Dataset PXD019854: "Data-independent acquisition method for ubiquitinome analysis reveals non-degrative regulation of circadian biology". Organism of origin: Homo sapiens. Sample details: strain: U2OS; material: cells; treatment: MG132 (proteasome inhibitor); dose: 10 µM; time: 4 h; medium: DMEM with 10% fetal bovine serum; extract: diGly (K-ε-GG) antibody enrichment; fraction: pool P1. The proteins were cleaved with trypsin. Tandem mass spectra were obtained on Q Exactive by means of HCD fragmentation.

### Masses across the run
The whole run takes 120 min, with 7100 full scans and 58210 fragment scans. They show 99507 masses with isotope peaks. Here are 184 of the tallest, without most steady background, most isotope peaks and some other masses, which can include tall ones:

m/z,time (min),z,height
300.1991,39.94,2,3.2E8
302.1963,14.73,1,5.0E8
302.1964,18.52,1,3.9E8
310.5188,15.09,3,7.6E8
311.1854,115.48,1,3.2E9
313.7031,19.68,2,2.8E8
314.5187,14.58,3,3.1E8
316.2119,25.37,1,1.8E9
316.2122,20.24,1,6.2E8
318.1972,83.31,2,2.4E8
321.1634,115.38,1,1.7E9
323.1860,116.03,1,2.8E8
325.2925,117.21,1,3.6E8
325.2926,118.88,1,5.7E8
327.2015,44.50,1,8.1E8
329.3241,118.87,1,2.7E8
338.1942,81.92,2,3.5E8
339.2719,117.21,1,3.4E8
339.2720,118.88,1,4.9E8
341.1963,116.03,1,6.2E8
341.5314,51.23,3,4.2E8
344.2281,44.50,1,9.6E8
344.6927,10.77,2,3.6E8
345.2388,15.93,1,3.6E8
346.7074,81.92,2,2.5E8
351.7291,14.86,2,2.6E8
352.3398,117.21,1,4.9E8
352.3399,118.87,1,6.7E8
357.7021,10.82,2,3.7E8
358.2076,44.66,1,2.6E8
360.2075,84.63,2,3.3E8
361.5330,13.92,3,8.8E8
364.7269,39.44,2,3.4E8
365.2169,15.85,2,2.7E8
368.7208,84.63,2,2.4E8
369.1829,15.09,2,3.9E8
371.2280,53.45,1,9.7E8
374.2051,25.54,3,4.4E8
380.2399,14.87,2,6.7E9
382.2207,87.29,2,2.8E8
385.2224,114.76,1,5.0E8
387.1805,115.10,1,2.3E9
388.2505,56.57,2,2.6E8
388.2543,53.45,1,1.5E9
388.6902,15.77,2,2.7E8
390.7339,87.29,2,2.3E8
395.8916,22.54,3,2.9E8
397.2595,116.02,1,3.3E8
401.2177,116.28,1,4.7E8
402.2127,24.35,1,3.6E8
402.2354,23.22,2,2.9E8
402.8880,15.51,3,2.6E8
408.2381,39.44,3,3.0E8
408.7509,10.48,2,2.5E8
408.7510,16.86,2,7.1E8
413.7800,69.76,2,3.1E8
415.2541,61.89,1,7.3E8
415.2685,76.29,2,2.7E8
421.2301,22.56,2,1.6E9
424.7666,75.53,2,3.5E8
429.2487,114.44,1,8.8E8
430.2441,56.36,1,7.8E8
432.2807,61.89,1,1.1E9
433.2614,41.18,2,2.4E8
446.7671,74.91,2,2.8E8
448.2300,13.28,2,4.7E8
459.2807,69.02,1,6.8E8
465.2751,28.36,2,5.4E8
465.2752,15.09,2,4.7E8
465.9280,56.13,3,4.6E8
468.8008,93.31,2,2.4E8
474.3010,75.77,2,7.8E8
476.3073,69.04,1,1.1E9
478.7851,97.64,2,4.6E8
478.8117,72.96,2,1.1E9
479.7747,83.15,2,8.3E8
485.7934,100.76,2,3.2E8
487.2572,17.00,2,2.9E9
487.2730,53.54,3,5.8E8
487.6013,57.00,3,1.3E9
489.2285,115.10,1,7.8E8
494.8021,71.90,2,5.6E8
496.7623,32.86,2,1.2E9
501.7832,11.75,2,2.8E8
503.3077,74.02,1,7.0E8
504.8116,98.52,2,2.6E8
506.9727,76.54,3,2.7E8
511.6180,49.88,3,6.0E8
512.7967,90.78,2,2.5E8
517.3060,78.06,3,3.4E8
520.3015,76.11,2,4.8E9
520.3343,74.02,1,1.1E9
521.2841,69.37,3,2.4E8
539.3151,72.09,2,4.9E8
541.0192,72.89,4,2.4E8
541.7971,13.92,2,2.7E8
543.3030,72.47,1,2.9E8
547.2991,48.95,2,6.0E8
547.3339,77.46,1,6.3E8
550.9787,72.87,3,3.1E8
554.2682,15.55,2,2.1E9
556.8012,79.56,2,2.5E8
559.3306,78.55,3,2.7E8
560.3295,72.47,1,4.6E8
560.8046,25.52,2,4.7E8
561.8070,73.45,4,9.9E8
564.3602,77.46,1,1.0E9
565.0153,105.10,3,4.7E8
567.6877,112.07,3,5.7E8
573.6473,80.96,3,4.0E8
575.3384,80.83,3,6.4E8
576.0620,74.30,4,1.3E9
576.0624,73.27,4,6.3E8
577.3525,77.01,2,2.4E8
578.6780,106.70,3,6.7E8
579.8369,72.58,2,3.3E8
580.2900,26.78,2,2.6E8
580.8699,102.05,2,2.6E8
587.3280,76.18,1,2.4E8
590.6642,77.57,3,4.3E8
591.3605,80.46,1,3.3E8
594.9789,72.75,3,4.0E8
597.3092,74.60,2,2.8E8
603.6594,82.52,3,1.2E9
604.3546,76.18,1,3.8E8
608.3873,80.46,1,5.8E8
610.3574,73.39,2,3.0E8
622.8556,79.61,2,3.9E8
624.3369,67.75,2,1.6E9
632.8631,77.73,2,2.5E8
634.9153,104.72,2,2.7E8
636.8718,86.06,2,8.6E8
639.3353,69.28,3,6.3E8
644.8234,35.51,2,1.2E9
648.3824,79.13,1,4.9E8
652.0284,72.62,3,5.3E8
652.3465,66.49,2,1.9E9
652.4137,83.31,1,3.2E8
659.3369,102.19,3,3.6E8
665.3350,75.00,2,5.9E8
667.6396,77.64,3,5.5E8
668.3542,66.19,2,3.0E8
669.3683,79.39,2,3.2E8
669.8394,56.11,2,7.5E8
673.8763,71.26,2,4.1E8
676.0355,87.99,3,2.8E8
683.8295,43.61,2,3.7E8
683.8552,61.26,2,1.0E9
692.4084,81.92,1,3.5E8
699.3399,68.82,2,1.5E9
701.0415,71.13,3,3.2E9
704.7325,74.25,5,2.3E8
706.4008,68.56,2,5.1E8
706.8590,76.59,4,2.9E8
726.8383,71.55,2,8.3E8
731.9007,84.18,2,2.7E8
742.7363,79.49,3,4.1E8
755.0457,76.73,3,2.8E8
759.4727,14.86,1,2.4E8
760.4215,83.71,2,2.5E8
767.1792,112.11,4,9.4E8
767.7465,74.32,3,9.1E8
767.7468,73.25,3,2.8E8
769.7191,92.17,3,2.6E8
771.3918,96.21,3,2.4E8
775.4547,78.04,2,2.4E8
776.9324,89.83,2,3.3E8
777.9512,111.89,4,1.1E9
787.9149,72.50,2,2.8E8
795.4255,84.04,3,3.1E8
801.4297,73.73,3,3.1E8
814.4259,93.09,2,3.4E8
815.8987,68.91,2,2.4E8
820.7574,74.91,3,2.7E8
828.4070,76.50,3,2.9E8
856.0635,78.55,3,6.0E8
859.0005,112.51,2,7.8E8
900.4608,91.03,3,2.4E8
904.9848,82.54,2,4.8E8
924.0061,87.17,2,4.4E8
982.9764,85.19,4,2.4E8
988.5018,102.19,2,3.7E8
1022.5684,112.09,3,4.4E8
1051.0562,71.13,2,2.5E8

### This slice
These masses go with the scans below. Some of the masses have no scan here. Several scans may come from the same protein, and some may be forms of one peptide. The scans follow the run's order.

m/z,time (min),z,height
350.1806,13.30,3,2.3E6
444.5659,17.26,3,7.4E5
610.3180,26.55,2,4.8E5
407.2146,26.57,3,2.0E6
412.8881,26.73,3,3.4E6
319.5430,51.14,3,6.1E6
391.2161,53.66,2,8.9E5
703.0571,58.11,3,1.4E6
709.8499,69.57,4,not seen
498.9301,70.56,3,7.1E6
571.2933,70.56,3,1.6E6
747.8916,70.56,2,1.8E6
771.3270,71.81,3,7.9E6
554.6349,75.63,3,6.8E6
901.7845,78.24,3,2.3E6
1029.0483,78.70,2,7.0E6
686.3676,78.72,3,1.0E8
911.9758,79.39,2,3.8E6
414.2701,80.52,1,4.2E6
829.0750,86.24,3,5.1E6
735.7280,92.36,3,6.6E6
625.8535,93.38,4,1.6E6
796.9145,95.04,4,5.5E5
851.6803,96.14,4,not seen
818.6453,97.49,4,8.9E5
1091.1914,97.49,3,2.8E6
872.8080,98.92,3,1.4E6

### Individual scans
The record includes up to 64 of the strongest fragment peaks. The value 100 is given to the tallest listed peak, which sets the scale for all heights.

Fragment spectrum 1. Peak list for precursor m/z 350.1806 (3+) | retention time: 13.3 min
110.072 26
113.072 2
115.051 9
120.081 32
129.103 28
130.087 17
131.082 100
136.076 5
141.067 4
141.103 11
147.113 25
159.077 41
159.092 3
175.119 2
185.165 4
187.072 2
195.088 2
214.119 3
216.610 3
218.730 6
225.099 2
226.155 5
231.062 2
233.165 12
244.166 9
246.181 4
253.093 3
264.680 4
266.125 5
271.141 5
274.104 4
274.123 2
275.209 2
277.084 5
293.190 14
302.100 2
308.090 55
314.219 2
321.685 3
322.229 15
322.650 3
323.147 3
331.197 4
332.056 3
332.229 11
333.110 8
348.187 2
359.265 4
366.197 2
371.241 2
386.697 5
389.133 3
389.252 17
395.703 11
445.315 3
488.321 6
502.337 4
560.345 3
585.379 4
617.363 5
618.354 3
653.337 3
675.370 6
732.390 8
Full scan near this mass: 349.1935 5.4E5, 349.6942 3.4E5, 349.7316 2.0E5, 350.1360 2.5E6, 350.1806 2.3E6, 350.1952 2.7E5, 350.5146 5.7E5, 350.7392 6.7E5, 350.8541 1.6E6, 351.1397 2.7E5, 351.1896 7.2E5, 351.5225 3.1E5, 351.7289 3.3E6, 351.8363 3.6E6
Sequences that fit:
1) SASADDIK[GG]K (confidence 0.99)
Assigned peaks: 131.082 is a2+, 159.077 is b2+, 129.103 is y1-H2O+, 147.113 is y1+, 389.252 is y2+, 130.087 is y1-NH3+, 732.390 is y5+, 617.363 is y4+, 502.337 is y3+, 141.067 is b2-H2O+, 274.104 is SAD internal, 389.133 is SADD internal, 302.100 is ADD internal, 371.241 is y2-H2O+

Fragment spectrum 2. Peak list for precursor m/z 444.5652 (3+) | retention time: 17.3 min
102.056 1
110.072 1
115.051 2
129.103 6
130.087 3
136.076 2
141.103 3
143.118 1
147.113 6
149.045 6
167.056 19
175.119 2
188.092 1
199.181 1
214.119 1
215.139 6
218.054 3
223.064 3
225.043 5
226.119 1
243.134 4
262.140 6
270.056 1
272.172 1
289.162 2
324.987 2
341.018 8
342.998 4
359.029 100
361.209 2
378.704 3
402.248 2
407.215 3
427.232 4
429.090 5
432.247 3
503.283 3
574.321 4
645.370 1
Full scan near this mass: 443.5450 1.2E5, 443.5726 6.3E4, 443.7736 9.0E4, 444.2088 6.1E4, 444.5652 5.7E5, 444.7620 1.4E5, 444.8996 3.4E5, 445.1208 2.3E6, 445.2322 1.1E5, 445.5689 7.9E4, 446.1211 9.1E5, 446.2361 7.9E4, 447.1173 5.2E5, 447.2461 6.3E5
Sequences that fit:
1) IEEGSK[GG]AAAVDK (confidence 0.99)
Assigned peaks: 215.139 is a2+, 129.103 is y1-H2O+, 262.140 is y2+, 147.113 is y1+, 243.134 is b2+, 574.321 is y6+, 503.283 is y5+, 130.087 is y1-NH3+, 432.247 is y4+, 361.209 is y3+, 102.056 is imm(E)

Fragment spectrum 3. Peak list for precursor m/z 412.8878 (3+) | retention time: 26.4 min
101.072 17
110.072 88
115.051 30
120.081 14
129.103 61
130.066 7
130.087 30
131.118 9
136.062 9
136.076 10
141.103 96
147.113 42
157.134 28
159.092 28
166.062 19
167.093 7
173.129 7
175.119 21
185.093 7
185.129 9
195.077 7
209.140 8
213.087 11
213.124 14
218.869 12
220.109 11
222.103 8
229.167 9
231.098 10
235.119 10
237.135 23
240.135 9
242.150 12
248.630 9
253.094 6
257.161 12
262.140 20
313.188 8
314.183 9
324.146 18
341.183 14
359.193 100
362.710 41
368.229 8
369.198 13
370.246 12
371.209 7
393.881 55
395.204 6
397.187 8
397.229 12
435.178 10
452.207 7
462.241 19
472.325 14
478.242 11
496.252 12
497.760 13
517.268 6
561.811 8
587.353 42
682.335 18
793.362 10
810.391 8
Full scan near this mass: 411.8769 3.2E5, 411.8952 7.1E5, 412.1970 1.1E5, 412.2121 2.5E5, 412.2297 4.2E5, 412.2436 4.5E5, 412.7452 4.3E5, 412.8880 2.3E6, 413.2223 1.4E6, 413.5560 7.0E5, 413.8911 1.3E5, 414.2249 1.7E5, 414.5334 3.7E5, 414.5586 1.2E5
Sequences that fit:
1) K[GG]ALQWHPDK (confidence 0.99)
Assigned peaks: 359.193 is y3+, 110.072 is imm(H), 129.103 is y1-H2O+, 147.113 is y1+, 130.087 is y1-NH3+, 159.092 is imm(W), 262.140 is y2+, 462.241 is y7++, 682.335 is y5+, 101.072 is imm(Q), 341.183 is y3-H2O+, 497.760 is y8++, 496.252 is y4+, 478.242 is y4-H2O+, 793.362 is y6-NH3+, 248.630 is y4++, 314.183 is b2+, 810.391 is y6+, 313.188 is ALQ internal, 397.187 is y6-NH3++, 371.209 is b5++, 452.207 is QWH internal

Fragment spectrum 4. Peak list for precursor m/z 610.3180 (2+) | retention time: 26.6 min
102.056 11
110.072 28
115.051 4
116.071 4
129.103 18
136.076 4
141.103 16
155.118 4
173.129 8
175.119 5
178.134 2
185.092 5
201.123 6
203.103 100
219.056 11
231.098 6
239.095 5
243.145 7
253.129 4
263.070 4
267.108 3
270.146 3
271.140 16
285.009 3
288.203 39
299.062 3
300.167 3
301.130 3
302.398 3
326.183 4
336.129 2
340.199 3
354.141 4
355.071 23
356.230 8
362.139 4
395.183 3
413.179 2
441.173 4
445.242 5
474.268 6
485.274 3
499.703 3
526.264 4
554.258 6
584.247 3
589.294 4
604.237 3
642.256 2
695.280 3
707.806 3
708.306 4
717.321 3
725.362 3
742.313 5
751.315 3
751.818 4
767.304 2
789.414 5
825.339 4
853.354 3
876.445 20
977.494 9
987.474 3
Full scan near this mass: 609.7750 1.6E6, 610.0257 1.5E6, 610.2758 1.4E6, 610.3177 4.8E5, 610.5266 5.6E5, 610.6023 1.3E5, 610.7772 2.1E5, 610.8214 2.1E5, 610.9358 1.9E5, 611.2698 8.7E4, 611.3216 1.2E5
Sequences that fit:
1) K[GG]TSSLDADLR (confidence 0.99)
Assigned peaks: 288.203 is y2+, 876.445 is y8+, 977.494 is y9+, 474.268 is y4+, 175.119 is y1+, 789.414 is y7+, 589.294 is y5+, 326.183 is b2-H2O+

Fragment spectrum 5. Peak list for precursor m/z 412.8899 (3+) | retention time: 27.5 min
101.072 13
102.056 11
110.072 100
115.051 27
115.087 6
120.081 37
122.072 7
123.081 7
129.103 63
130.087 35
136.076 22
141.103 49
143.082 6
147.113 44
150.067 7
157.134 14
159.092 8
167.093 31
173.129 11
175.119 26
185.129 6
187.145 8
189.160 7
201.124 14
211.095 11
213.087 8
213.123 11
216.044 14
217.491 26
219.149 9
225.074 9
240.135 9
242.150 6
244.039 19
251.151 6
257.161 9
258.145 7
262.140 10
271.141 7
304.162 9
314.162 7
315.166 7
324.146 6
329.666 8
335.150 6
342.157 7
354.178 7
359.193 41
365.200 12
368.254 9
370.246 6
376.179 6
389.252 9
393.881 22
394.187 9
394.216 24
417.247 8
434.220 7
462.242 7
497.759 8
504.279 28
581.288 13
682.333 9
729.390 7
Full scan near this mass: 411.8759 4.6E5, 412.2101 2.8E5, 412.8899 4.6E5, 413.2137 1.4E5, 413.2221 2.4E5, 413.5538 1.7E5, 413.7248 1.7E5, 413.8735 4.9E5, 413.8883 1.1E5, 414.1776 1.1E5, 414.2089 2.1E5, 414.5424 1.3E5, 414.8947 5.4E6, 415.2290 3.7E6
The same precursor as scan 3. Shared peaks include that scan's y1+, y2+, y3+, y5+, y7++ and y8++.
Sequences that fit:
1) K[GG]ALQWHPDK (confidence 0.99)
Assigned peaks: 110.072 is imm(H), 129.103 is y1-H2O+, 147.113 is y1+, 359.193 is y3+, 130.087 is y1-NH3+, 101.072 is imm(Q), 262.140 is y2+, 682.333 is y5+, 159.092 is imm(W), 497.759 is y8++, 462.242 is y7++

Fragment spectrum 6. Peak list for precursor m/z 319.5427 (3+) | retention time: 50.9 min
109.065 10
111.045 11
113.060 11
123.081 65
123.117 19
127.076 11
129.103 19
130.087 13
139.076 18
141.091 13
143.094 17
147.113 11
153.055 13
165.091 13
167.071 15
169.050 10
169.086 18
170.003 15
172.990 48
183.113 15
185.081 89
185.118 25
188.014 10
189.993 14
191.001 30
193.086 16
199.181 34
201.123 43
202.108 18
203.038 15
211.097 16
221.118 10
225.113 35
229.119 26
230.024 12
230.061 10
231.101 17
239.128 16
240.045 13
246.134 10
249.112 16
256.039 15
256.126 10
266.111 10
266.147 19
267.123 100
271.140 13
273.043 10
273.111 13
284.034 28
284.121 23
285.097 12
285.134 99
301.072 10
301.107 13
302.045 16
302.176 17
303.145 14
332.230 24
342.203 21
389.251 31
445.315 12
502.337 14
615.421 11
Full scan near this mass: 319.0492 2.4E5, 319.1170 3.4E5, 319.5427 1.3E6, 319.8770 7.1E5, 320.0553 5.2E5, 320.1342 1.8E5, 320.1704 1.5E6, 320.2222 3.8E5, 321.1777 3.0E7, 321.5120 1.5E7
Sequences that fit:
1) ILDLIK[GG]K (confidence 0.40)
2) LIDLLK[GG]K (confidence 0.15)
3) something unlisted (confidence 0.45)
The I/L forms fit the peaks equally well.
Assigned peaks under the best match: 199.181 is a2+, 389.251 is y2+, 342.203 is b3+, 129.103 is y1-H2O+, 502.337 is y3+, 130.087 is y1-NH3+, 147.113 is y1+, 615.421 is y4+

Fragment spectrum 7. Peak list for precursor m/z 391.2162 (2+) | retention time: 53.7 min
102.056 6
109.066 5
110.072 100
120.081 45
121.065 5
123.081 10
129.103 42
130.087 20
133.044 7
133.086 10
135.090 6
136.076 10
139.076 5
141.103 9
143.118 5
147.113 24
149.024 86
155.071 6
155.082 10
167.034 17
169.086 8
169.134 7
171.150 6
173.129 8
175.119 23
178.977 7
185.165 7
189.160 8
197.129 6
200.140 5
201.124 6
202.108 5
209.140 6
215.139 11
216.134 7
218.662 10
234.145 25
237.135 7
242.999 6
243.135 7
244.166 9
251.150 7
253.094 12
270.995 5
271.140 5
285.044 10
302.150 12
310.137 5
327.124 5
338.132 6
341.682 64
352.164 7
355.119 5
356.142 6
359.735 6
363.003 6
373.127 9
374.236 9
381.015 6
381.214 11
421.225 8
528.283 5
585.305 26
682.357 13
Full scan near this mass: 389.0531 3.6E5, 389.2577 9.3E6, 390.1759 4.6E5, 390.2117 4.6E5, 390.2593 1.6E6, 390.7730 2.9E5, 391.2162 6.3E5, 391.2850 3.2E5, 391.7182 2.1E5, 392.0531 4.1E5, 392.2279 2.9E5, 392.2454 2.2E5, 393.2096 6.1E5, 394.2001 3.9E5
Sequences that fit:
1) VPGFFSK (confidence 0.99)
Assigned peaks: 341.682 is y6++, 120.081 is imm(F), 129.103 is y1-H2O+, 585.305 is y5+, 234.145 is y2+, 147.113 is y1+, 130.087 is y1-NH3+, 682.357 is y6+, 302.150 is PGF internal, 381.214 is y3+, 352.164 is GFF internal, 169.134 is a2+, 216.134 is y2-H2O+, 197.129 is b2+, 528.283 is y4+

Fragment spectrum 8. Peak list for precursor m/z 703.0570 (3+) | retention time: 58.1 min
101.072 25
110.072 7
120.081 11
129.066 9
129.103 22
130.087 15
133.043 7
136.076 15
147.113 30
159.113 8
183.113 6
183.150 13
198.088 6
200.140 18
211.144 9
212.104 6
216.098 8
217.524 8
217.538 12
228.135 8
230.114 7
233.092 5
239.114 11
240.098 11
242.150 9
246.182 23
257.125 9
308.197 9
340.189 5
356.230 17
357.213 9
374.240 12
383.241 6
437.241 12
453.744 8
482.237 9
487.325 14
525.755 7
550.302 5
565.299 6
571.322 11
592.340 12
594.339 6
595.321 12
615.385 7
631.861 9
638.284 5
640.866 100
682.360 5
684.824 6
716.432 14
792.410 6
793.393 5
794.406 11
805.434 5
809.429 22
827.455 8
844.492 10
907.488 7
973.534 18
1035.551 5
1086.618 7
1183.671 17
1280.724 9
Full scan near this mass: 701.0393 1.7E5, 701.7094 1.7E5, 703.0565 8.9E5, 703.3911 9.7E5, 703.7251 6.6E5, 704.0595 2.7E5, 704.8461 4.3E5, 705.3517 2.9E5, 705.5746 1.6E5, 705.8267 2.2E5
Sequences that fit:
1) QQK[GG]LSQPPLEQTQLQVK (confidence 0.99)
Assigned peaks: 640.866 is y11++, 147.113 is y1+, 101.072 is a1+, 246.182 is y2+, 129.103 is y1-H2O+, 809.429 is b6-H2O+, 973.534 is y8+, 200.140 is QV-CO internal, 356.230 is y3-H2O+, 1183.671 is y10+, 130.087 is y1-NH3+, 487.325 is y4+, 716.432 is y6+, 183.150 is PL-CO internal, 374.240 is y3+, 437.241 is PPLE internal, 592.340 is y10++, 595.321 is b4-NH3+, 239.114 is b2-H2O+, 240.098 is b2-NH3+, 571.322 is QK[GG]LS internal, 844.492 is y7+, 631.861 is y11-H2O++, 1280.724 is y11+, 211.144 is PL internal, 308.197 is y5++, 482.237 is b3-NH3+, 257.125 is b2+, 357.213 is y3-NH3+, 242.150 is QL internal, 228.135 is QV internal, 453.744 is b7-H2O++, 216.098 is SQ internal, 1086.618 is y9+, 615.385 is y5+, 230.114 is QT internal, 212.104 is QT-H2O internal, 565.299 is PPLEQ internal, 198.088 is SQ-H2O internal, 594.339 is b4-H2O+, 682.360 is b5-NH3+, 340.189 is PLE internal

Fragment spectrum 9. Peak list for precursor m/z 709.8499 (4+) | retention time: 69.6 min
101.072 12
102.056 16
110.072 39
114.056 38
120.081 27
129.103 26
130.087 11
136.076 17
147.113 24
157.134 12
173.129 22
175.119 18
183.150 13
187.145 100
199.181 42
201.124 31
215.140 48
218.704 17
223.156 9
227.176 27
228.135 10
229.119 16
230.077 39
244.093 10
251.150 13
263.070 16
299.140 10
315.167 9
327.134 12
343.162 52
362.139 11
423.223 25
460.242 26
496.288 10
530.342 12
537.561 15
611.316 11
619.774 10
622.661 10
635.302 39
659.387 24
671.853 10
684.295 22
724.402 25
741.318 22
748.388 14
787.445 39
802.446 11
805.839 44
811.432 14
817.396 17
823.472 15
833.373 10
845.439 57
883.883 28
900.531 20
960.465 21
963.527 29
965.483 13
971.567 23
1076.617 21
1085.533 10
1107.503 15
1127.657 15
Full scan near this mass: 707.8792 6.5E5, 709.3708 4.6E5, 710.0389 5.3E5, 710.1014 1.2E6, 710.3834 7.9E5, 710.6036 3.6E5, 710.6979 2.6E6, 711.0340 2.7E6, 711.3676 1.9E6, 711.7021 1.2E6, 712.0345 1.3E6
Sequences that fit:
1) HIDC[Carbamidomethyl]AHVYQNENEVGVAIQEK[GG]LR (confidence 0.99)
Assigned peaks: 343.162 is NEV internal, 805.839 is b13++, 787.445 is y5+, 110.072 is imm(H), 883.883 is b15++, 659.387 is y4+, 971.567 is y7+, 684.295 is b11++, 741.318 is b12++, 900.531 is y6+, 175.119 is y1+, 136.076 is imm(Y), 102.056 is imm(E), 537.561 is b13+++, 1127.657 is y9+, 251.150 is b2+, 530.342 is y3+, 101.072 is imm(Q), 833.373 is b7+, 228.135 is GVA internal, 619.774 is b10++, 223.156 is a2+

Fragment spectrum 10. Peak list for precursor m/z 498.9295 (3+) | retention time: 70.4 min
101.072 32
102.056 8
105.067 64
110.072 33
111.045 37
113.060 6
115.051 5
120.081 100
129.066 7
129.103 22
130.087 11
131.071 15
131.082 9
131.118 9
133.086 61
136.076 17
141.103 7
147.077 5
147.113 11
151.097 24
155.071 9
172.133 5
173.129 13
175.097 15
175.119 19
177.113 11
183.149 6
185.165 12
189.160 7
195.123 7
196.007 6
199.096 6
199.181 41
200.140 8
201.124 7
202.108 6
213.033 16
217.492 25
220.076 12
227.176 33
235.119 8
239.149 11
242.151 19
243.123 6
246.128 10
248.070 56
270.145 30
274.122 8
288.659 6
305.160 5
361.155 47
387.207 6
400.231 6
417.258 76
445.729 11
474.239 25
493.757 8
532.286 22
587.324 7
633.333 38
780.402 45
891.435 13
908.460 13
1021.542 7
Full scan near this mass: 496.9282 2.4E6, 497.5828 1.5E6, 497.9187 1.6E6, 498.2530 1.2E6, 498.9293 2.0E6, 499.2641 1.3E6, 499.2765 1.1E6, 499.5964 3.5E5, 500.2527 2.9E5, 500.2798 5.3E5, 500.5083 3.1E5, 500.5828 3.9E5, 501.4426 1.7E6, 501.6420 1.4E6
Sequences that fit:
1) SC[Carbamidomethyl]LLLQFTDK[GG]R (confidence 0.99)
Assigned peaks: 120.081 is imm(F), 417.258 is y2+, 248.070 is b2+, 361.155 is b3+, 780.402 is y5+, 199.181 is LL-CO internal, 633.333 is y4+, 227.176 is LL internal, 101.072 is imm(Q), 474.239 is b4+, 532.286 is y3+, 242.151 is LQ internal, 175.119 is y1+, 908.460 is y6+, 891.435 is y6-NH3+, 220.076 is a2+, 445.729 is y6-H2O++, 246.128 is C[Carbamidomethyl]L-CO internal, 274.122 is C[Carbamidomethyl]L internal, 1021.542 is y7+, 587.324 is b5+, 400.231 is y2-NH3+, 387.207 is C[Carbamidomethyl]LL internal

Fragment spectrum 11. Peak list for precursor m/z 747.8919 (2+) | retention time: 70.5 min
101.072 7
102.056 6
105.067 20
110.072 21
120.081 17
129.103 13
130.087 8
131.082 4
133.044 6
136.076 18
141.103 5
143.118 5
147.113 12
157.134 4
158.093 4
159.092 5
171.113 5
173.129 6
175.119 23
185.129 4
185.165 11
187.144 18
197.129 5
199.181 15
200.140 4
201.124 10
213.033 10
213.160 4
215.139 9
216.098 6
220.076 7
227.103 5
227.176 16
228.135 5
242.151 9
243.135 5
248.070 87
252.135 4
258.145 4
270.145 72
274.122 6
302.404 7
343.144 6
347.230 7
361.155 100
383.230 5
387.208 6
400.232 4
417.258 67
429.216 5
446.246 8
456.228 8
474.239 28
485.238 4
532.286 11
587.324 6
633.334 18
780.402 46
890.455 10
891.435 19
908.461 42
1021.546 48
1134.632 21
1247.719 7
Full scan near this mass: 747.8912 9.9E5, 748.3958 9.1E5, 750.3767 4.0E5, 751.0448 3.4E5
The same neutral mass as scan 10, in a different charge state and at about the same time. The peaks in common include that scan's b5+, y1+, y2+, y3+, y4+, y5+, y6+ and y7+.
Sequences that fit:
1) SC[Carbamidomethyl]LLLQFTDK[GG]R (confidence 0.99)
Assigned peaks: 361.155 is b3+, 248.070 is b2+, 417.258 is y2+, 1021.546 is y7+, 780.402 is y5+, 908.461 is y6+, 474.239 is b4+, 175.119 is y1+, 1134.632 is y8+, 891.435 is y6-NH3+, 633.334 is y4+, 120.081 is imm(F), 227.176 is LL internal, 199.181 is LL-CO internal, 532.286 is y3+, 890.455 is y6-H2O+, 242.151 is LQ internal, 456.228 is b4-H2O+, 446.246 is a4+, 101.072 is imm(Q), 220.076 is a2+, 1247.719 is y9+, 587.324 is b5+, 387.208 is C[Carbamidomethyl]LL internal, 343.144 is b3-H2O+, 133.044 is imm(C(cam)), 274.122 is C[Carbamidomethyl]L internal, 400.232 is y2-NH3+, 158.093 is y1-NH3+

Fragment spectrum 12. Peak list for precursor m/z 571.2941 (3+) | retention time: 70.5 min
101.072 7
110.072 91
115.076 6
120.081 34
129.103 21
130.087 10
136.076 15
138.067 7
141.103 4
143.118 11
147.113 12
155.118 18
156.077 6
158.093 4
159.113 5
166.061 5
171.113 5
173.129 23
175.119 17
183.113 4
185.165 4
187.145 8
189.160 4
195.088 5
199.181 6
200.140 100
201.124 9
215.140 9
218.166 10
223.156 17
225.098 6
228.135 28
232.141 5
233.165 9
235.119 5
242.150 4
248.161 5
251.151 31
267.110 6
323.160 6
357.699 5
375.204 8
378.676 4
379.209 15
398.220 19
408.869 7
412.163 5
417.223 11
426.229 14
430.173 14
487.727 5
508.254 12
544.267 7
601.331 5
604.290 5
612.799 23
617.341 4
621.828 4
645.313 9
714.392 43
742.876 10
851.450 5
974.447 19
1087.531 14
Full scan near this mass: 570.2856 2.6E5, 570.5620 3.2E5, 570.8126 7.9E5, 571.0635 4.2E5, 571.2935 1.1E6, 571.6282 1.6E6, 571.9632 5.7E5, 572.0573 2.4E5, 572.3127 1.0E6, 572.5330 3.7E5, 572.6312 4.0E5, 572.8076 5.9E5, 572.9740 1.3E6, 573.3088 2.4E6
Sequences that fit:
1) [Carbamidomethyl]-GIFLHLSNQHEFGR (confidence 0.70)
2) something unlisted (confidence 0.30)
Assigned peaks: 200.140 is a2+, 110.072 is imm(H), 120.081 is imm(F), 251.151 is LH internal, 228.135 is b2+, 173.129 is LS-CO internal, 612.799 is y10++, 974.447 is y8+, 398.220 is FLH internal, 223.156 is LH-CO internal, 175.119 is y1+, 379.209 is y3+, 1087.531 is y9+, 508.254 is y4+, 742.876 is y12++, 201.124 is LS internal, 645.313 is y5+, 375.204 is b3+, 101.072 is imm(Q), 544.267 is y9++, 323.160 is y5++, 267.110 is HE internal, 487.727 is y8++, 604.290 is y10-NH3++, 232.141 is y2+, 183.113 is LS-H2O internal, 158.093 is y1-NH3+, 378.676 is y6-NH3++

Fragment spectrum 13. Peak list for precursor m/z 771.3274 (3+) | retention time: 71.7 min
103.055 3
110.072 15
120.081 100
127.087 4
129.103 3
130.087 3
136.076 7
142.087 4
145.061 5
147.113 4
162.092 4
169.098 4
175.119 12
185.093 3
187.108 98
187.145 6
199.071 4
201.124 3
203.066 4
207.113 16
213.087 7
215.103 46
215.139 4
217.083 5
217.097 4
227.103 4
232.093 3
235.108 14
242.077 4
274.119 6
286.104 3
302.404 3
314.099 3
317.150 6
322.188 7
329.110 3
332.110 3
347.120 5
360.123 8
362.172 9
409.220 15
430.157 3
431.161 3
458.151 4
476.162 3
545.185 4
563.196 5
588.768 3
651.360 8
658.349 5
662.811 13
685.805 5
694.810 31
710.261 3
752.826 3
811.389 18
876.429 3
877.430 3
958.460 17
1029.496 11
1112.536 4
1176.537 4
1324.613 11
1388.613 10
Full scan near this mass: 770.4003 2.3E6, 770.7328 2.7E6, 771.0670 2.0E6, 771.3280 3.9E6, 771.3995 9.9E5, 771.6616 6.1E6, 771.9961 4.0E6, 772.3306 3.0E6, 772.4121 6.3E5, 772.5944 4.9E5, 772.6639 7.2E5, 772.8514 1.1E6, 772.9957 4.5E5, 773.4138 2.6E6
Sequences that fit:
1) DVFSGSDTDPDM[Oxidation]AFC[Carbamidomethyl]K[GG]SFR (confidence 0.99)
Assigned peaks: 120.081 is imm(F), 187.108 is a2+, 215.103 is b2+, 694.810 is y10++, 811.389 is y5+, 958.460 is y6+, 207.113 is FS-CO internal, 409.220 is y3+, 235.108 is FS internal, 662.811 is y10-CH4SO++, 175.119 is y1+, 1324.613 is y10-CH4SO+, 1029.496 is y7+, 1388.613 is y10+, 362.172 is b3+, 651.360 is y4+, 360.123 is PDM[Oxidation] internal, 213.087 is DP internal, 322.188 is y2+, 347.120 is SGSD internal, 145.061 is SG internal, 217.083 is DT internal, 685.805 is y10-H2O++, 199.071 is DT-H2O internal, 217.097 is FS-H2O internal, 1112.536 is y8-CH4SO+, 203.066 is SD internal, 1176.537 is y8+, 431.161 is PDM[Oxidation]A internal, 314.099 is DTD-H2O internal, 588.768 is y8++, 185.093 is DP-CO internal, 232.093 is SGS internal, 332.110 is DTD internal

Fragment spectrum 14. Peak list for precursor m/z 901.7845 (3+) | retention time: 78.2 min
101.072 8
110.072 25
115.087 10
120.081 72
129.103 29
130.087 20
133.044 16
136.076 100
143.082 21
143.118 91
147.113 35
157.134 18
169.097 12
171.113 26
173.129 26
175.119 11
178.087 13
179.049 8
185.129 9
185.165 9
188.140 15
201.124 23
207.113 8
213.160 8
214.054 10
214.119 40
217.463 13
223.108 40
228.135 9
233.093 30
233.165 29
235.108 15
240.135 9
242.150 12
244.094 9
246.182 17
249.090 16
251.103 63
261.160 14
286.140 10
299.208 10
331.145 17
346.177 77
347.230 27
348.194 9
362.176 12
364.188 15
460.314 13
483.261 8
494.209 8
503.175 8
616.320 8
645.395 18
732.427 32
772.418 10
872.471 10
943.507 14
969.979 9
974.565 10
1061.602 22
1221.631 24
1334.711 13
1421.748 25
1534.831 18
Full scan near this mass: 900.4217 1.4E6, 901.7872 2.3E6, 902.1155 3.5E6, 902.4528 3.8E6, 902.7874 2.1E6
Sequences that fit:
1) YSIFSGNEDGVLSLC[Carbamidomethyl]SK[GG]SGQLTVK (confidence 0.99)
Assigned peaks: 136.076 is imm(Y), 346.177 is b3-H2O+, 120.081 is imm(F), 251.103 is b2+, 223.108 is a2+, 147.113 is y1+, 732.427 is y7+, 233.093 is b2-H2O+, 233.165 is IF-CO internal, 129.103 is y1-H2O+, 347.230 is y3+, 173.129 is SI-CO internal, 1421.748 is y12+, 1221.631 is y10+, 201.124 is SI internal, 1061.602 is y9+, 130.087 is y1-NH3+, 1534.831 is y13+, 645.395 is y6+, 246.182 is y2+, 133.044 is imm(C(cam)), 235.108 is FS internal, 364.188 is b3+, 261.160 is IF internal, 460.314 is y4+, 1334.711 is y11+, 242.150 is QL internal, 974.565 is y8+, 185.165 is VL-CO internal, 244.094 is NE internal, 348.194 is SIF internal, 101.072 is imm(Q), 207.113 is FS-CO internal, 213.160 is VL internal

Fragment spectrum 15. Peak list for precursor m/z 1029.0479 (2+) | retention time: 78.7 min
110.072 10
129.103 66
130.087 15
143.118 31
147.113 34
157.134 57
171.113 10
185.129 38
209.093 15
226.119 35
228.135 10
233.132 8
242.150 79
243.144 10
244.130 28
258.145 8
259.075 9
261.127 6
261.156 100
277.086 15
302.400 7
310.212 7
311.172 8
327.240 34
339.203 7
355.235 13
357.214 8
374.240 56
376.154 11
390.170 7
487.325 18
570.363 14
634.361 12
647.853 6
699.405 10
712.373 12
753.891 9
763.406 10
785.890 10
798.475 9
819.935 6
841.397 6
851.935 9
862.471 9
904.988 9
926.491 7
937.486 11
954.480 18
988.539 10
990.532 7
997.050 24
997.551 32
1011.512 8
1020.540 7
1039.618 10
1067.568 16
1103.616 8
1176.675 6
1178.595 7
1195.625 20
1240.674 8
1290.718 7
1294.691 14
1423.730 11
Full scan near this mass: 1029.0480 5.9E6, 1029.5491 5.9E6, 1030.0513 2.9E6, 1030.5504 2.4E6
Sequences that fit:
1) AIGISNFNHLQVEM[Oxidation]ILNK (confidence 0.99)
Assigned peaks: 261.156 is y2+, 242.150 is b3+, 129.103 is y1-H2O+, 157.134 is a2+, 374.240 is y3+, 185.129 is b2+, 327.240 is a4+, 147.113 is y1+, 997.551 is p-CH4SO++ M+1, 143.118 is IG-CO internal, 244.130 is y2-NH3+, 997.050 is p-CH4SO++, 1195.625 is b11+, 954.480 is b9+, 487.325 is y4+, 1067.568 is b10+, 130.087 is y1-NH3+, 277.086 is EM[Oxidation] internal, 1294.691 is b12+, 570.363 is y5-CH4SO+, 355.235 is b4+, 634.361 is y5+, 712.373 is b13++, 376.154 is VEM[Oxidation] internal, 1423.730 is b13+, 785.890 is b14++, 228.135 is QV internal, 171.113 is IG internal, 763.406 is y6+, 699.405 is y6-CH4SO+, 243.144 is y2-H2O+, 1039.618 is y9-CH4SO+, 110.072 is imm(H), 851.935 is y14++, 862.471 is y7+, 259.075 is EM[Oxidation]-H2O internal, 798.475 is y7-CH4SO+, 258.145 is GIS internal, 357.214 is y3-NH3+, 233.132 is M[Oxidation]I-CO internal, 1240.674 is y10+, 1103.616 is y9+, 990.532 is y8+, 1290.718 is y11-CH4SO+, 1020.540 is p-NH3++, 390.170 is EM[Oxidation]I internal, 926.491 is a9+, 1178.595 is b11-NH3+, 1176.675 is y10-CH4SO+, 261.127 is M[Oxidation]I internal, 819.935 is y14-CH4SO++, 647.853 is b12++

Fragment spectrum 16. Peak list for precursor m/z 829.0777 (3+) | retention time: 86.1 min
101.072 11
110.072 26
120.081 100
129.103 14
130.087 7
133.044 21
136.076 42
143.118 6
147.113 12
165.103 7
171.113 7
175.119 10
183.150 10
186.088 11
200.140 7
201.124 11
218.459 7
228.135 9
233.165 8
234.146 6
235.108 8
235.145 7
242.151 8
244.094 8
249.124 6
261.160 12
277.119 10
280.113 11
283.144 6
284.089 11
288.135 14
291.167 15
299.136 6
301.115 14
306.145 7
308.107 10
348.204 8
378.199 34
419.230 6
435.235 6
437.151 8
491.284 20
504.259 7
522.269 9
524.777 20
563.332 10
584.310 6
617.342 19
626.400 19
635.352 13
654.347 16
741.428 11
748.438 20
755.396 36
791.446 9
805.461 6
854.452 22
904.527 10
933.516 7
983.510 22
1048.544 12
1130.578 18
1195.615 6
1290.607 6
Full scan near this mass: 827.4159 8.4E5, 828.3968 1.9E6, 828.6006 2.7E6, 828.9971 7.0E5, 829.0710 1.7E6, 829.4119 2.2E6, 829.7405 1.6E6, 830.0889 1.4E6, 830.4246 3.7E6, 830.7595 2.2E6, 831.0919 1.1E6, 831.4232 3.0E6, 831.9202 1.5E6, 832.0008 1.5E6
Sequences that fit:
1) PLHSSILGQDFC[Carbamidomethyl]FEVTYLSGSK (confidence 0.99)
Assigned peaks: 120.081 is imm(F), 136.076 is imm(Y), 755.396 is y7+, 378.199 is y4+, 110.072 is imm(H), 983.510 is y9+, 133.044 is imm(C(cam)), 491.284 is y5+, 748.438 is b7+, 524.777 is b10++, 617.342 is b6-H2O+, 1130.578 is y10+, 654.347 is y6+, 291.167 is y3+, 301.115 is GQD internal, 129.103 is y1-H2O+, 635.352 is b6+, 1048.544 is b10+, 147.113 is y1+, 280.113 is FC[Carbamidomethyl]-CO internal, 186.088 is GQ internal, 201.124 is SI internal, 101.072 is imm(Q), 308.107 is FC[Carbamidomethyl] internal, 183.150 is a2+, 277.119 is FE internal, 522.269 is b5+, 348.204 is b3+, 244.094 is QD internal, 437.151 is C[Carbamidomethyl]FE internal, 933.516 is b9+, 504.259 is b5-H2O+, 171.113 is LG internal, 130.087 is y1-NH3+, 249.124 is FE-CO internal, 1290.607 is y11+, 1195.615 is b11+, 143.118 is LG-CO internal, 435.235 is b4+, 805.461 is b8+, 234.146 is y2+

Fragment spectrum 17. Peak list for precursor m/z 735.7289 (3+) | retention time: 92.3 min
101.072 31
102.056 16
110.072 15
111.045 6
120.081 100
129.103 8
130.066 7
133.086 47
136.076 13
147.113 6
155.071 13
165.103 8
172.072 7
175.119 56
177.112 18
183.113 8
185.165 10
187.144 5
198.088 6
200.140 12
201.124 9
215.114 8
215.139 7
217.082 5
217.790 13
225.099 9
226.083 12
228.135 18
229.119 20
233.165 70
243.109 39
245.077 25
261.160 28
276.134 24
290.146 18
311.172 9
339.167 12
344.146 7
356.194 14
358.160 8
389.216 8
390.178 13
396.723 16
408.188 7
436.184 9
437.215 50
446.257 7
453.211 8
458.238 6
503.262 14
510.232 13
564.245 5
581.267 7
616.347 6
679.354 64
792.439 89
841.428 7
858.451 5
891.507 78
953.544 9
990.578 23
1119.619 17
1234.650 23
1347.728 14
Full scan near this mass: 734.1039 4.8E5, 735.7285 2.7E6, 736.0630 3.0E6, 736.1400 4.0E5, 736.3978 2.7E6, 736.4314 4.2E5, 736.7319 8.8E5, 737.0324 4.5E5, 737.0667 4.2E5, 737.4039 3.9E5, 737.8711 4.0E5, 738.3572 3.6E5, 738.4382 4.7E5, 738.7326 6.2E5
Sequences that fit:
1) IFQNLNGALDEVVLK[GG]FDR (confidence 0.99)
Assigned peaks: 120.081 is imm(F), 792.439 is y5+, 891.507 is y6+, 233.165 is a2+, 679.354 is y4+, 175.119 is y1+, 437.215 is y3+, 243.109 is QN internal, 101.072 is imm(Q), 261.160 is b2+, 245.077 is DE internal, 276.134 is FQ internal, 990.578 is y7+, 1234.650 is y9+, 229.119 is LD internal, 228.135 is NL internal, 290.146 is y2+, 1119.619 is y8+, 102.056 is imm(E), 396.723 is y5++, 356.194 is QNL internal, 503.262 is b4+, 1347.728 is y10+, 390.178 is FQN internal, 200.140 is NL-CO internal, 201.124 is LD-CO internal, 389.216 is b3+, 215.114 is QN-CO internal, 358.160 is LDE internal, 172.072 is NG internal, 344.146 is DEV internal, 446.257 is y6++, 841.428 is b8-NH3+, 616.347 is b5+, 858.451 is b8+, 217.082 is DE-CO internal

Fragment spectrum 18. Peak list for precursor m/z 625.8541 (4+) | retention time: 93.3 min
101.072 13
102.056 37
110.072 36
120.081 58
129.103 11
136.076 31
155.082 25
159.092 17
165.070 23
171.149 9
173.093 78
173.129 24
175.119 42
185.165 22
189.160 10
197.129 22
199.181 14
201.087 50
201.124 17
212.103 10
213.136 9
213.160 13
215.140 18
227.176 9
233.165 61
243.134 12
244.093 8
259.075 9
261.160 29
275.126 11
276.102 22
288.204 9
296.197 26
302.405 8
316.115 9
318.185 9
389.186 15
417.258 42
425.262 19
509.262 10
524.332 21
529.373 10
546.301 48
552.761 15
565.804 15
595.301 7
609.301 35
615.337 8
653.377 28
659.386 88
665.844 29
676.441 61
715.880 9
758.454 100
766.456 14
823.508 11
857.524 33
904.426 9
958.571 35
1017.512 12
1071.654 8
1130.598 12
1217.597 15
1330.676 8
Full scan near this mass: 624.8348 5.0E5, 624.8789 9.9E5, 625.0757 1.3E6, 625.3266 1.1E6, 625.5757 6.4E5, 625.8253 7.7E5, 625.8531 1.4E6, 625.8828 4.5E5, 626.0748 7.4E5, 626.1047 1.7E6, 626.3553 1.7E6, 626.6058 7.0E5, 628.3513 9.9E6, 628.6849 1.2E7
Sequences that fit:
1) AEDQGVHPQAALLVLTVVIEK[GG]R (confidence 0.99)
Assigned peaks: 758.454 is y5+, 659.386 is y4+, 173.093 is a2+, 201.087 is b2+, 546.301 is y3+, 417.258 is y2+, 175.119 is y1+, 102.056 is imm(E), 110.072 is imm(H), 958.571 is y7+, 609.301 is b12++, 857.524 is y6+, 665.844 is b13++, 173.129 is TV-CO internal, 185.165 is LV-CO internal, 197.129 is LT-H2O internal, 215.140 is LT internal, 201.124 is TV internal, 552.761 is b11++, 1217.597 is b12+, 199.181 is LL-CO internal, 213.160 is LV internal, 101.072 is imm(Q), 243.134 is IE internal, 227.176 is LL internal, 316.115 is b3+, 1071.654 is y8+, 1330.676 is b13+, 244.093 is DQ internal
Probable second peptide in the scan: M[Oxidation]QLLETEFSHTVGELIEVHLR (4+), giving 276.102 is b2+, 288.204 is y2+, 389.186 is b3+, 425.262 is y3+, 524.332 is y4+, 653.377 is y5+, 766.456 is y6+

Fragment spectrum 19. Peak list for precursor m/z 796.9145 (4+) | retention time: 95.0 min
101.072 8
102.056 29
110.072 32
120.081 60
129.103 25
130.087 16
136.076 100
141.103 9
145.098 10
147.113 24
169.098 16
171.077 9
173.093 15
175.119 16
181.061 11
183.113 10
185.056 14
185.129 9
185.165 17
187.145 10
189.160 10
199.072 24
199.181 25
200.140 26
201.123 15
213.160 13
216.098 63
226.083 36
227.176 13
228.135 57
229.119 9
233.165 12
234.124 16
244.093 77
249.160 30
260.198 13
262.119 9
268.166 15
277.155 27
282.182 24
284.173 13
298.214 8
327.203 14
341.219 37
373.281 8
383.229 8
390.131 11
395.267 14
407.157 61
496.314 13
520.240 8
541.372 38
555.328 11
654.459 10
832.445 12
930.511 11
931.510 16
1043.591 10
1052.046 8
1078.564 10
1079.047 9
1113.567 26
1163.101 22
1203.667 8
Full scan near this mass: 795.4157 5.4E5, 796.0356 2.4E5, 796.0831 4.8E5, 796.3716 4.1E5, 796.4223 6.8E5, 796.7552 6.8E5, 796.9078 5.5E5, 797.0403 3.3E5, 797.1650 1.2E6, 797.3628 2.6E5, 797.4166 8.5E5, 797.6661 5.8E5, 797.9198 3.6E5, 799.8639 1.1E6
Sequences that fit:
1) NEYLLNLVATNAHLDHYYQEELPALLK (confidence 0.90)
Assigned peaks: 136.076 is imm(Y), 244.093 is b2+, 216.098 is a2+, 407.157 is b3+, 228.135 is LN internal, 541.372 is y5+, 341.219 is LLN internal, 226.083 is b2-H2O+, 110.072 is imm(H), 249.160 is YL-CO internal, 102.056 is imm(E), 277.155 is YL internal, 1113.567 is y19++, 200.140 is LN-CO internal, 129.103 is y1-H2O+, 199.181 is LL-CO internal, 282.182 is LPA internal, 147.113 is y1+, 1163.101 is y20++, 185.165 is LV-CO internal, 169.098 is PA internal, 130.087 is y1-NH3+, 201.123 is LD-CO internal, 173.093 is AT internal, 327.203 is NLV internal, 395.267 is LPAL internal, 227.176 is LL internal, 213.160 is LV internal, 260.198 is y2+, 390.131 is b3-NH3+, 187.145 is y3++, 654.459 is y6+, 145.098 is AT-CO internal, 185.129 is AL internal, 141.103 is PA-CO internal, 229.119 is LD internal, 101.072 is imm(Q), 373.281 is y3+, 520.240 is b4+, 298.214 is ALL internal, 1203.667 is y10+

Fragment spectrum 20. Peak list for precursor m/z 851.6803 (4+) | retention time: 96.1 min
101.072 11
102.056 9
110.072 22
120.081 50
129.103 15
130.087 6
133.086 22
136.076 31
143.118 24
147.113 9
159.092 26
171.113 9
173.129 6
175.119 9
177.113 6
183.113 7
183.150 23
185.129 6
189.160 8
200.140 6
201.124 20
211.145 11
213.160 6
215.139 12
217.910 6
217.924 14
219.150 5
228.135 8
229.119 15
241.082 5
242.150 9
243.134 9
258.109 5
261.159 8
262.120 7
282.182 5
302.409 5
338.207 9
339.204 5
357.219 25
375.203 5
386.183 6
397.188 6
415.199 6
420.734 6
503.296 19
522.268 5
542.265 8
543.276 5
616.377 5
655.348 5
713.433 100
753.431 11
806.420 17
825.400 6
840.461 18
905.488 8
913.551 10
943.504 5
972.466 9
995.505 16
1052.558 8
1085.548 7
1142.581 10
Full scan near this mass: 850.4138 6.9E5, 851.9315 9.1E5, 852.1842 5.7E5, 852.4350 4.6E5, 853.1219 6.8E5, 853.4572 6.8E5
Sequences that fit:
1) ELLM[Oxidation]GIFEM[Oxidation]GWEK[GG]PSPIQEESIPIALSGR (confidence 0.60)
2) something unlisted (confidence 0.40)
Assigned peaks: 713.433 is y7+, 120.081 is imm(F), 159.092 is imm(W), 357.219 is y7++, 503.296 is y5+, 215.139 is a2+, 101.072 is imm(Q), 913.551 is y9+, 102.056 is a1+, 175.119 is y1+, 338.207 is b3-H2O+, 243.134 is b2+, 542.265 is b5-H2O+, 616.377 is y6+, 282.182 is PIA internal, 339.204 is PIQ internal, 655.348 is b6-H2O+

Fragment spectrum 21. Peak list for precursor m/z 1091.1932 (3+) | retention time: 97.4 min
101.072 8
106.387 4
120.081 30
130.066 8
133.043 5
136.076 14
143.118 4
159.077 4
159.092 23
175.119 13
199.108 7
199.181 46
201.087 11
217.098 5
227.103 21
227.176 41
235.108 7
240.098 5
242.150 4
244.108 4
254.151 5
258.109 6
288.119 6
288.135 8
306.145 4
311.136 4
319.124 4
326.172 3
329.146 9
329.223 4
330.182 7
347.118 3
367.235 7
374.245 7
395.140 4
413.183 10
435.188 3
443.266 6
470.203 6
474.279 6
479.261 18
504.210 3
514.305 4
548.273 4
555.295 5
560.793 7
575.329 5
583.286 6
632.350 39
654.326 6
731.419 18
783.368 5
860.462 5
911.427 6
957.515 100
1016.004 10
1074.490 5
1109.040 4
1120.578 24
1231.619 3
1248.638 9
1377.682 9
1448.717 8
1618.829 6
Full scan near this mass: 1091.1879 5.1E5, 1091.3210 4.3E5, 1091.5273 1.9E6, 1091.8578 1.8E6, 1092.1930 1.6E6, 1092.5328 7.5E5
Sequences that fit:
1) LLFSAESFC[Carbamidomethyl]WPEWGLAEQYPEVGTGK[GG]R (confidence 0.99)
Assigned peaks: 957.515 is y8+, 199.181 is a2+, 227.176 is b2+, 632.350 is y5+, 120.081 is imm(F), 1120.578 is y9+, 159.092 is imm(W), 227.103 is PE internal, 479.261 is y8++, 731.419 is y6+, 136.076 is imm(Y), 175.119 is y1+, 201.087 is AE internal, 413.183 is WPE internal, 1016.004 is y17++, 1248.638 is y10+, 1377.682 is y11+, 329.146 is AEQ internal, 1448.717 is y12+, 101.072 is imm(Q), 288.135 is FSA-H2O internal, 199.108 is PE-CO internal, 235.108 is FS internal, 560.793 is y9++, 374.245 is b3+, 474.279 is y3+, 443.266 is b4-H2O+, 583.286 is PEWGL internal, 470.203 is PEWG internal, 654.326 is PEWGLA internal, 1618.829 is y14+, 258.109 is EQ internal, 288.119 is SAE internal, 575.329 is y4+, 860.462 is y7+, 217.098 is FS-H2O internal, 133.043 is imm(C(cam)), 240.098 is EQ-H2O internal, 311.136 is AEQ-H2O internal, 319.124 is C[Carbamidomethyl]W-CO internal, 244.108 is WG internal, 395.140 is SFC[Carbamidomethyl] internal, 306.145 is FSA internal, 1109.040 is y18++, 159.077 is SA internal, 514.305 is b5-H2O+, 242.150 is GLA internal, 1231.619 is y10-NH3+, 435.188 is FSAE internal, 326.172 is PEV internal, 347.118 is C[Carbamidomethyl]W internal

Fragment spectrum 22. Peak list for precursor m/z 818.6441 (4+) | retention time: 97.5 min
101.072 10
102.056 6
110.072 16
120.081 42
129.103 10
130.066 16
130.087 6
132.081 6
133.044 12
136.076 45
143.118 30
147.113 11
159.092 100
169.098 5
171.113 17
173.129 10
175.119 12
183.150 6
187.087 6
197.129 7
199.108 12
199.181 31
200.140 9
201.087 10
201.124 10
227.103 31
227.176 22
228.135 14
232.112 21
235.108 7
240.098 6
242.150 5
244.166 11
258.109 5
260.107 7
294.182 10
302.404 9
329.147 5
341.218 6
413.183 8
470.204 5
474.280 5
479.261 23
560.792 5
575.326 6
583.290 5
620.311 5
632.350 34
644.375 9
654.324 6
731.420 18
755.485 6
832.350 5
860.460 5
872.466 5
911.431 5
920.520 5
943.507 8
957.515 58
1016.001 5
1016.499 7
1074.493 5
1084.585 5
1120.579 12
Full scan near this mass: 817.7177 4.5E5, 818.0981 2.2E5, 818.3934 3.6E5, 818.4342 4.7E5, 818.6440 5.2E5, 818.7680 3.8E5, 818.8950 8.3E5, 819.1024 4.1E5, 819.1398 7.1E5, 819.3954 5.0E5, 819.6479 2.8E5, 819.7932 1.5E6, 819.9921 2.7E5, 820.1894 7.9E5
Same neutral mass as scan 21, at another charge and at about the same time. Shared peaks include scan 21's y5+, y6+, y7+, y8+, y8++, y9+, y9++ and y17++.
Sequences that fit:
1) LLFSAESFC[Carbamidomethyl]WPEWGLAEQYPEVGTGK[GG]R (confidence 0.90)
Assigned peaks: 159.092 is imm(W), 957.515 is y8+, 136.076 is imm(Y), 120.081 is imm(F), 632.350 is y5+, 227.103 is PE internal, 199.181 is a2+, 143.118 is GL-CO internal, 479.261 is y8++, 227.176 is b2+, 731.420 is y6+, 171.113 is GL internal, 199.108 is PE-CO internal, 1120.579 is y9+, 175.119 is y1+, 133.044 is imm(C(cam)), 201.087 is AE internal, 101.072 is imm(Q), 413.183 is WPE internal, 1016.499 is y17++ M+1, 235.108 is FS internal, 575.326 is y4+, 102.056 is imm(E), 240.098 is EQ-H2O internal, 654.324 is PEWGLA internal, 242.150 is GLA internal, 560.792 is y9++, 258.109 is EQ internal, 860.460 is y7+, 474.280 is y3+, 1016.001 is y17++, 329.147 is AEQ internal, 470.204 is PEWG internal, 583.290 is PEWGL internal

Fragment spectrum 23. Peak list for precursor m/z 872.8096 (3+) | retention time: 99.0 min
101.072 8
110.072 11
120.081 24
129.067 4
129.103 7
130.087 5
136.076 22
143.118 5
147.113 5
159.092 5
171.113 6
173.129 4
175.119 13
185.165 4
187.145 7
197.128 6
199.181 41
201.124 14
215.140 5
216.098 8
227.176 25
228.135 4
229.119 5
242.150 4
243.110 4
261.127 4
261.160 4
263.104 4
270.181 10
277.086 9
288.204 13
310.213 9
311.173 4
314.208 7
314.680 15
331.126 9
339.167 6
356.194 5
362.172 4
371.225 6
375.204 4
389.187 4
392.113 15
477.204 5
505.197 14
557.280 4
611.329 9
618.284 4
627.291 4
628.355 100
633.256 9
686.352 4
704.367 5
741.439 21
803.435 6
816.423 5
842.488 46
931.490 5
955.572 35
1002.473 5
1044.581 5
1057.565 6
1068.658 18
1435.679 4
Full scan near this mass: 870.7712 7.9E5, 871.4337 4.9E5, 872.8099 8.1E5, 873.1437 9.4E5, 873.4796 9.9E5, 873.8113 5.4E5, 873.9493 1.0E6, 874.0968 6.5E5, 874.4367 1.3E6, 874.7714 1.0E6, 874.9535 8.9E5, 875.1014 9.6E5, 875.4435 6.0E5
Sequences that fit:
1) LLSQDFVQIM[Oxidation]EDIILTLPK[GG]NR (confidence 0.99)
Assigned peaks: 628.355 is y4+, 842.488 is y6+, 199.181 is a2+, 955.572 is y7+, 227.176 is b2+, 120.081 is imm(F), 741.439 is y5+, 1068.658 is y8+, 314.680 is y4++, 392.113 is M[Oxidation]ED internal, 201.124 is LS internal, 505.197 is IM[Oxidation]ED internal, 175.119 is y1+, 331.126 is SQD internal, 277.086 is M[Oxidation]E internal, 611.329 is y4-NH3+, 101.072 is imm(Q), 216.098 is SQ internal, 187.145 is LT-CO internal, 314.208 is b3+, 197.128 is LT-H2O internal, 371.225 is y5++, 803.435 is b7+, 931.490 is b8+, 215.140 is LT internal, 704.367 is b6+, 229.119 is DI internal, 1044.581 is b9+, 1435.679 is b12+, 228.135 is VQ internal, 362.172 is DFV internal, 686.352 is b6-H2O+, 389.187 is QIM[Oxidation] internal, 263.104 is DF internal, 173.129 is LS-CO internal, 375.204 is FVQ internal, 261.127 is IM[Oxidation] internal, 242.150 is QI internal

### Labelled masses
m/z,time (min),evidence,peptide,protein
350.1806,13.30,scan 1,SASADDIK[GG]K,DNAJB2
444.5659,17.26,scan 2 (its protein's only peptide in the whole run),IEEGSK[GG]AAAVDK,SHROOM2 (rests on one peptide)
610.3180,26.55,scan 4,K[GG]TSSLDADLR,DCHS2
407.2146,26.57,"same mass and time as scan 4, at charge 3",K[GG]TSSLDADLR,DCHS2
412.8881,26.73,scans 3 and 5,K[GG]ALQWHPDK,DNAJB2
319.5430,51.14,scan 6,ILDLIK[GG]K (only a guess),"DDX6 (or a close relative), if the peptide is right"
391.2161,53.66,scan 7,VPGFFSK,RASAL2
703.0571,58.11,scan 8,QQK[GG]LSQPPLEQTQLQVK,EMSY
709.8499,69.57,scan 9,HIDC[Carbamidomethyl]AHVYQNENEVGVAIQEK[GG]LR,AKR1B1
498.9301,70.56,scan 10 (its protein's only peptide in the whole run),SC[Carbamidomethyl]LLLQFTDK[GG]R,RAB2A (or a close relative) (rests on one peptide)
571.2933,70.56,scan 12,[Carbamidomethyl]-GIFLHLSNQHEFGR (uncertain),"PLOD3, if the peptide is right"
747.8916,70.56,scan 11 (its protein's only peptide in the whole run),SC[Carbamidomethyl]LLLQFTDK[GG]R,RAB2A (or a close relative) (rests on one peptide)
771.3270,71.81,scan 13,DVFSGSDTDPDM[Oxidation]AFC[Carbamidomethyl]K[GG]SFR,PLOD3
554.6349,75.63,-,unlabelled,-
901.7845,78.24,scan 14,YSIFSGNEDGVLSLC[Carbamidomethyl]SK[GG]SGQLTVK,DCHS2
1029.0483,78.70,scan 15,AIGISNFNHLQVEM[Oxidation]ILNK,AKR1B1
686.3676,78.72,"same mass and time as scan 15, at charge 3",AIGISNFNHLQVEM[Oxidation]ILNK,AKR1B1
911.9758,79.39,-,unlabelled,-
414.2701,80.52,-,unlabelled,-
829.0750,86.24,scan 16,PLHSSILGQDFC[Carbamidomethyl]FEVTYLSGSK,RASAL2
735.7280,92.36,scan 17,IFQNLNGALDEVVLK[GG]FDR,PLOD3
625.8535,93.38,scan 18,AEDQGVHPQAALLVLTVVIEK[GG]R,DCHS2
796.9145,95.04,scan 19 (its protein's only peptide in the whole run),NEYLLNLVATNAHLDHYYQEELPALLK,FCHSD1 (rests on one peptide)
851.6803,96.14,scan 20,ELLM[Oxidation]GIFEM[Oxidation]GWEK[GG]PSPIQEESIPIALSGR (uncertain),"DDX6, if the peptide is right"
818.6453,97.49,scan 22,LLFSAESFC[Carbamidomethyl]WPEWGLAEQYPEVGTGK[GG]R,PLOD3
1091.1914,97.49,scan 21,LLFSAESFC[Carbamidomethyl]WPEWGLAEQYPEVGTGK[GG]R,PLOD3
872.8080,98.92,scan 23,LLSQDFVQIM[Oxidation]EDIILTLPK[GG]NR,DDX6

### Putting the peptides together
- Scans 1, 3 and 5: 2 peptides of DnaJ homolog subfamily B member 2 (DNAJB2, P25686). These scans cover residues 13-21 and 26-34 of its 324 residues.
- Scans 4, 14 and 18: 3 peptides of Protocadherin-23 (DCHS2, Q6V1P9). These scans cover residues 1055-1076, 2175-2198 and 3032-3041 of its 3371 residues.
- Scans 7 and 16: 2 peptides of Ras GTPase-activating protein nGAP (RASAL2, Q9UJF2). These scans cover residues 39-45 and 115-136 of its 1139 residues.
- Scans 9 and 15: 2 peptides of Aldo-keto reductase family 1 member B1 (AKR1B1, P15121). These scans cover residues 42-64 and 156-173 of its 316 residues.
- Scans 13, 17, 21 and 22: 3 peptides of Multifunctional procollagen lysine hydroxylase and glycosyltransferase LH3 (PLOD3, O60568). These scans cover residues 136-162, 218-235 and 480-498 of its 738 residues. Scan 12 may belong here too.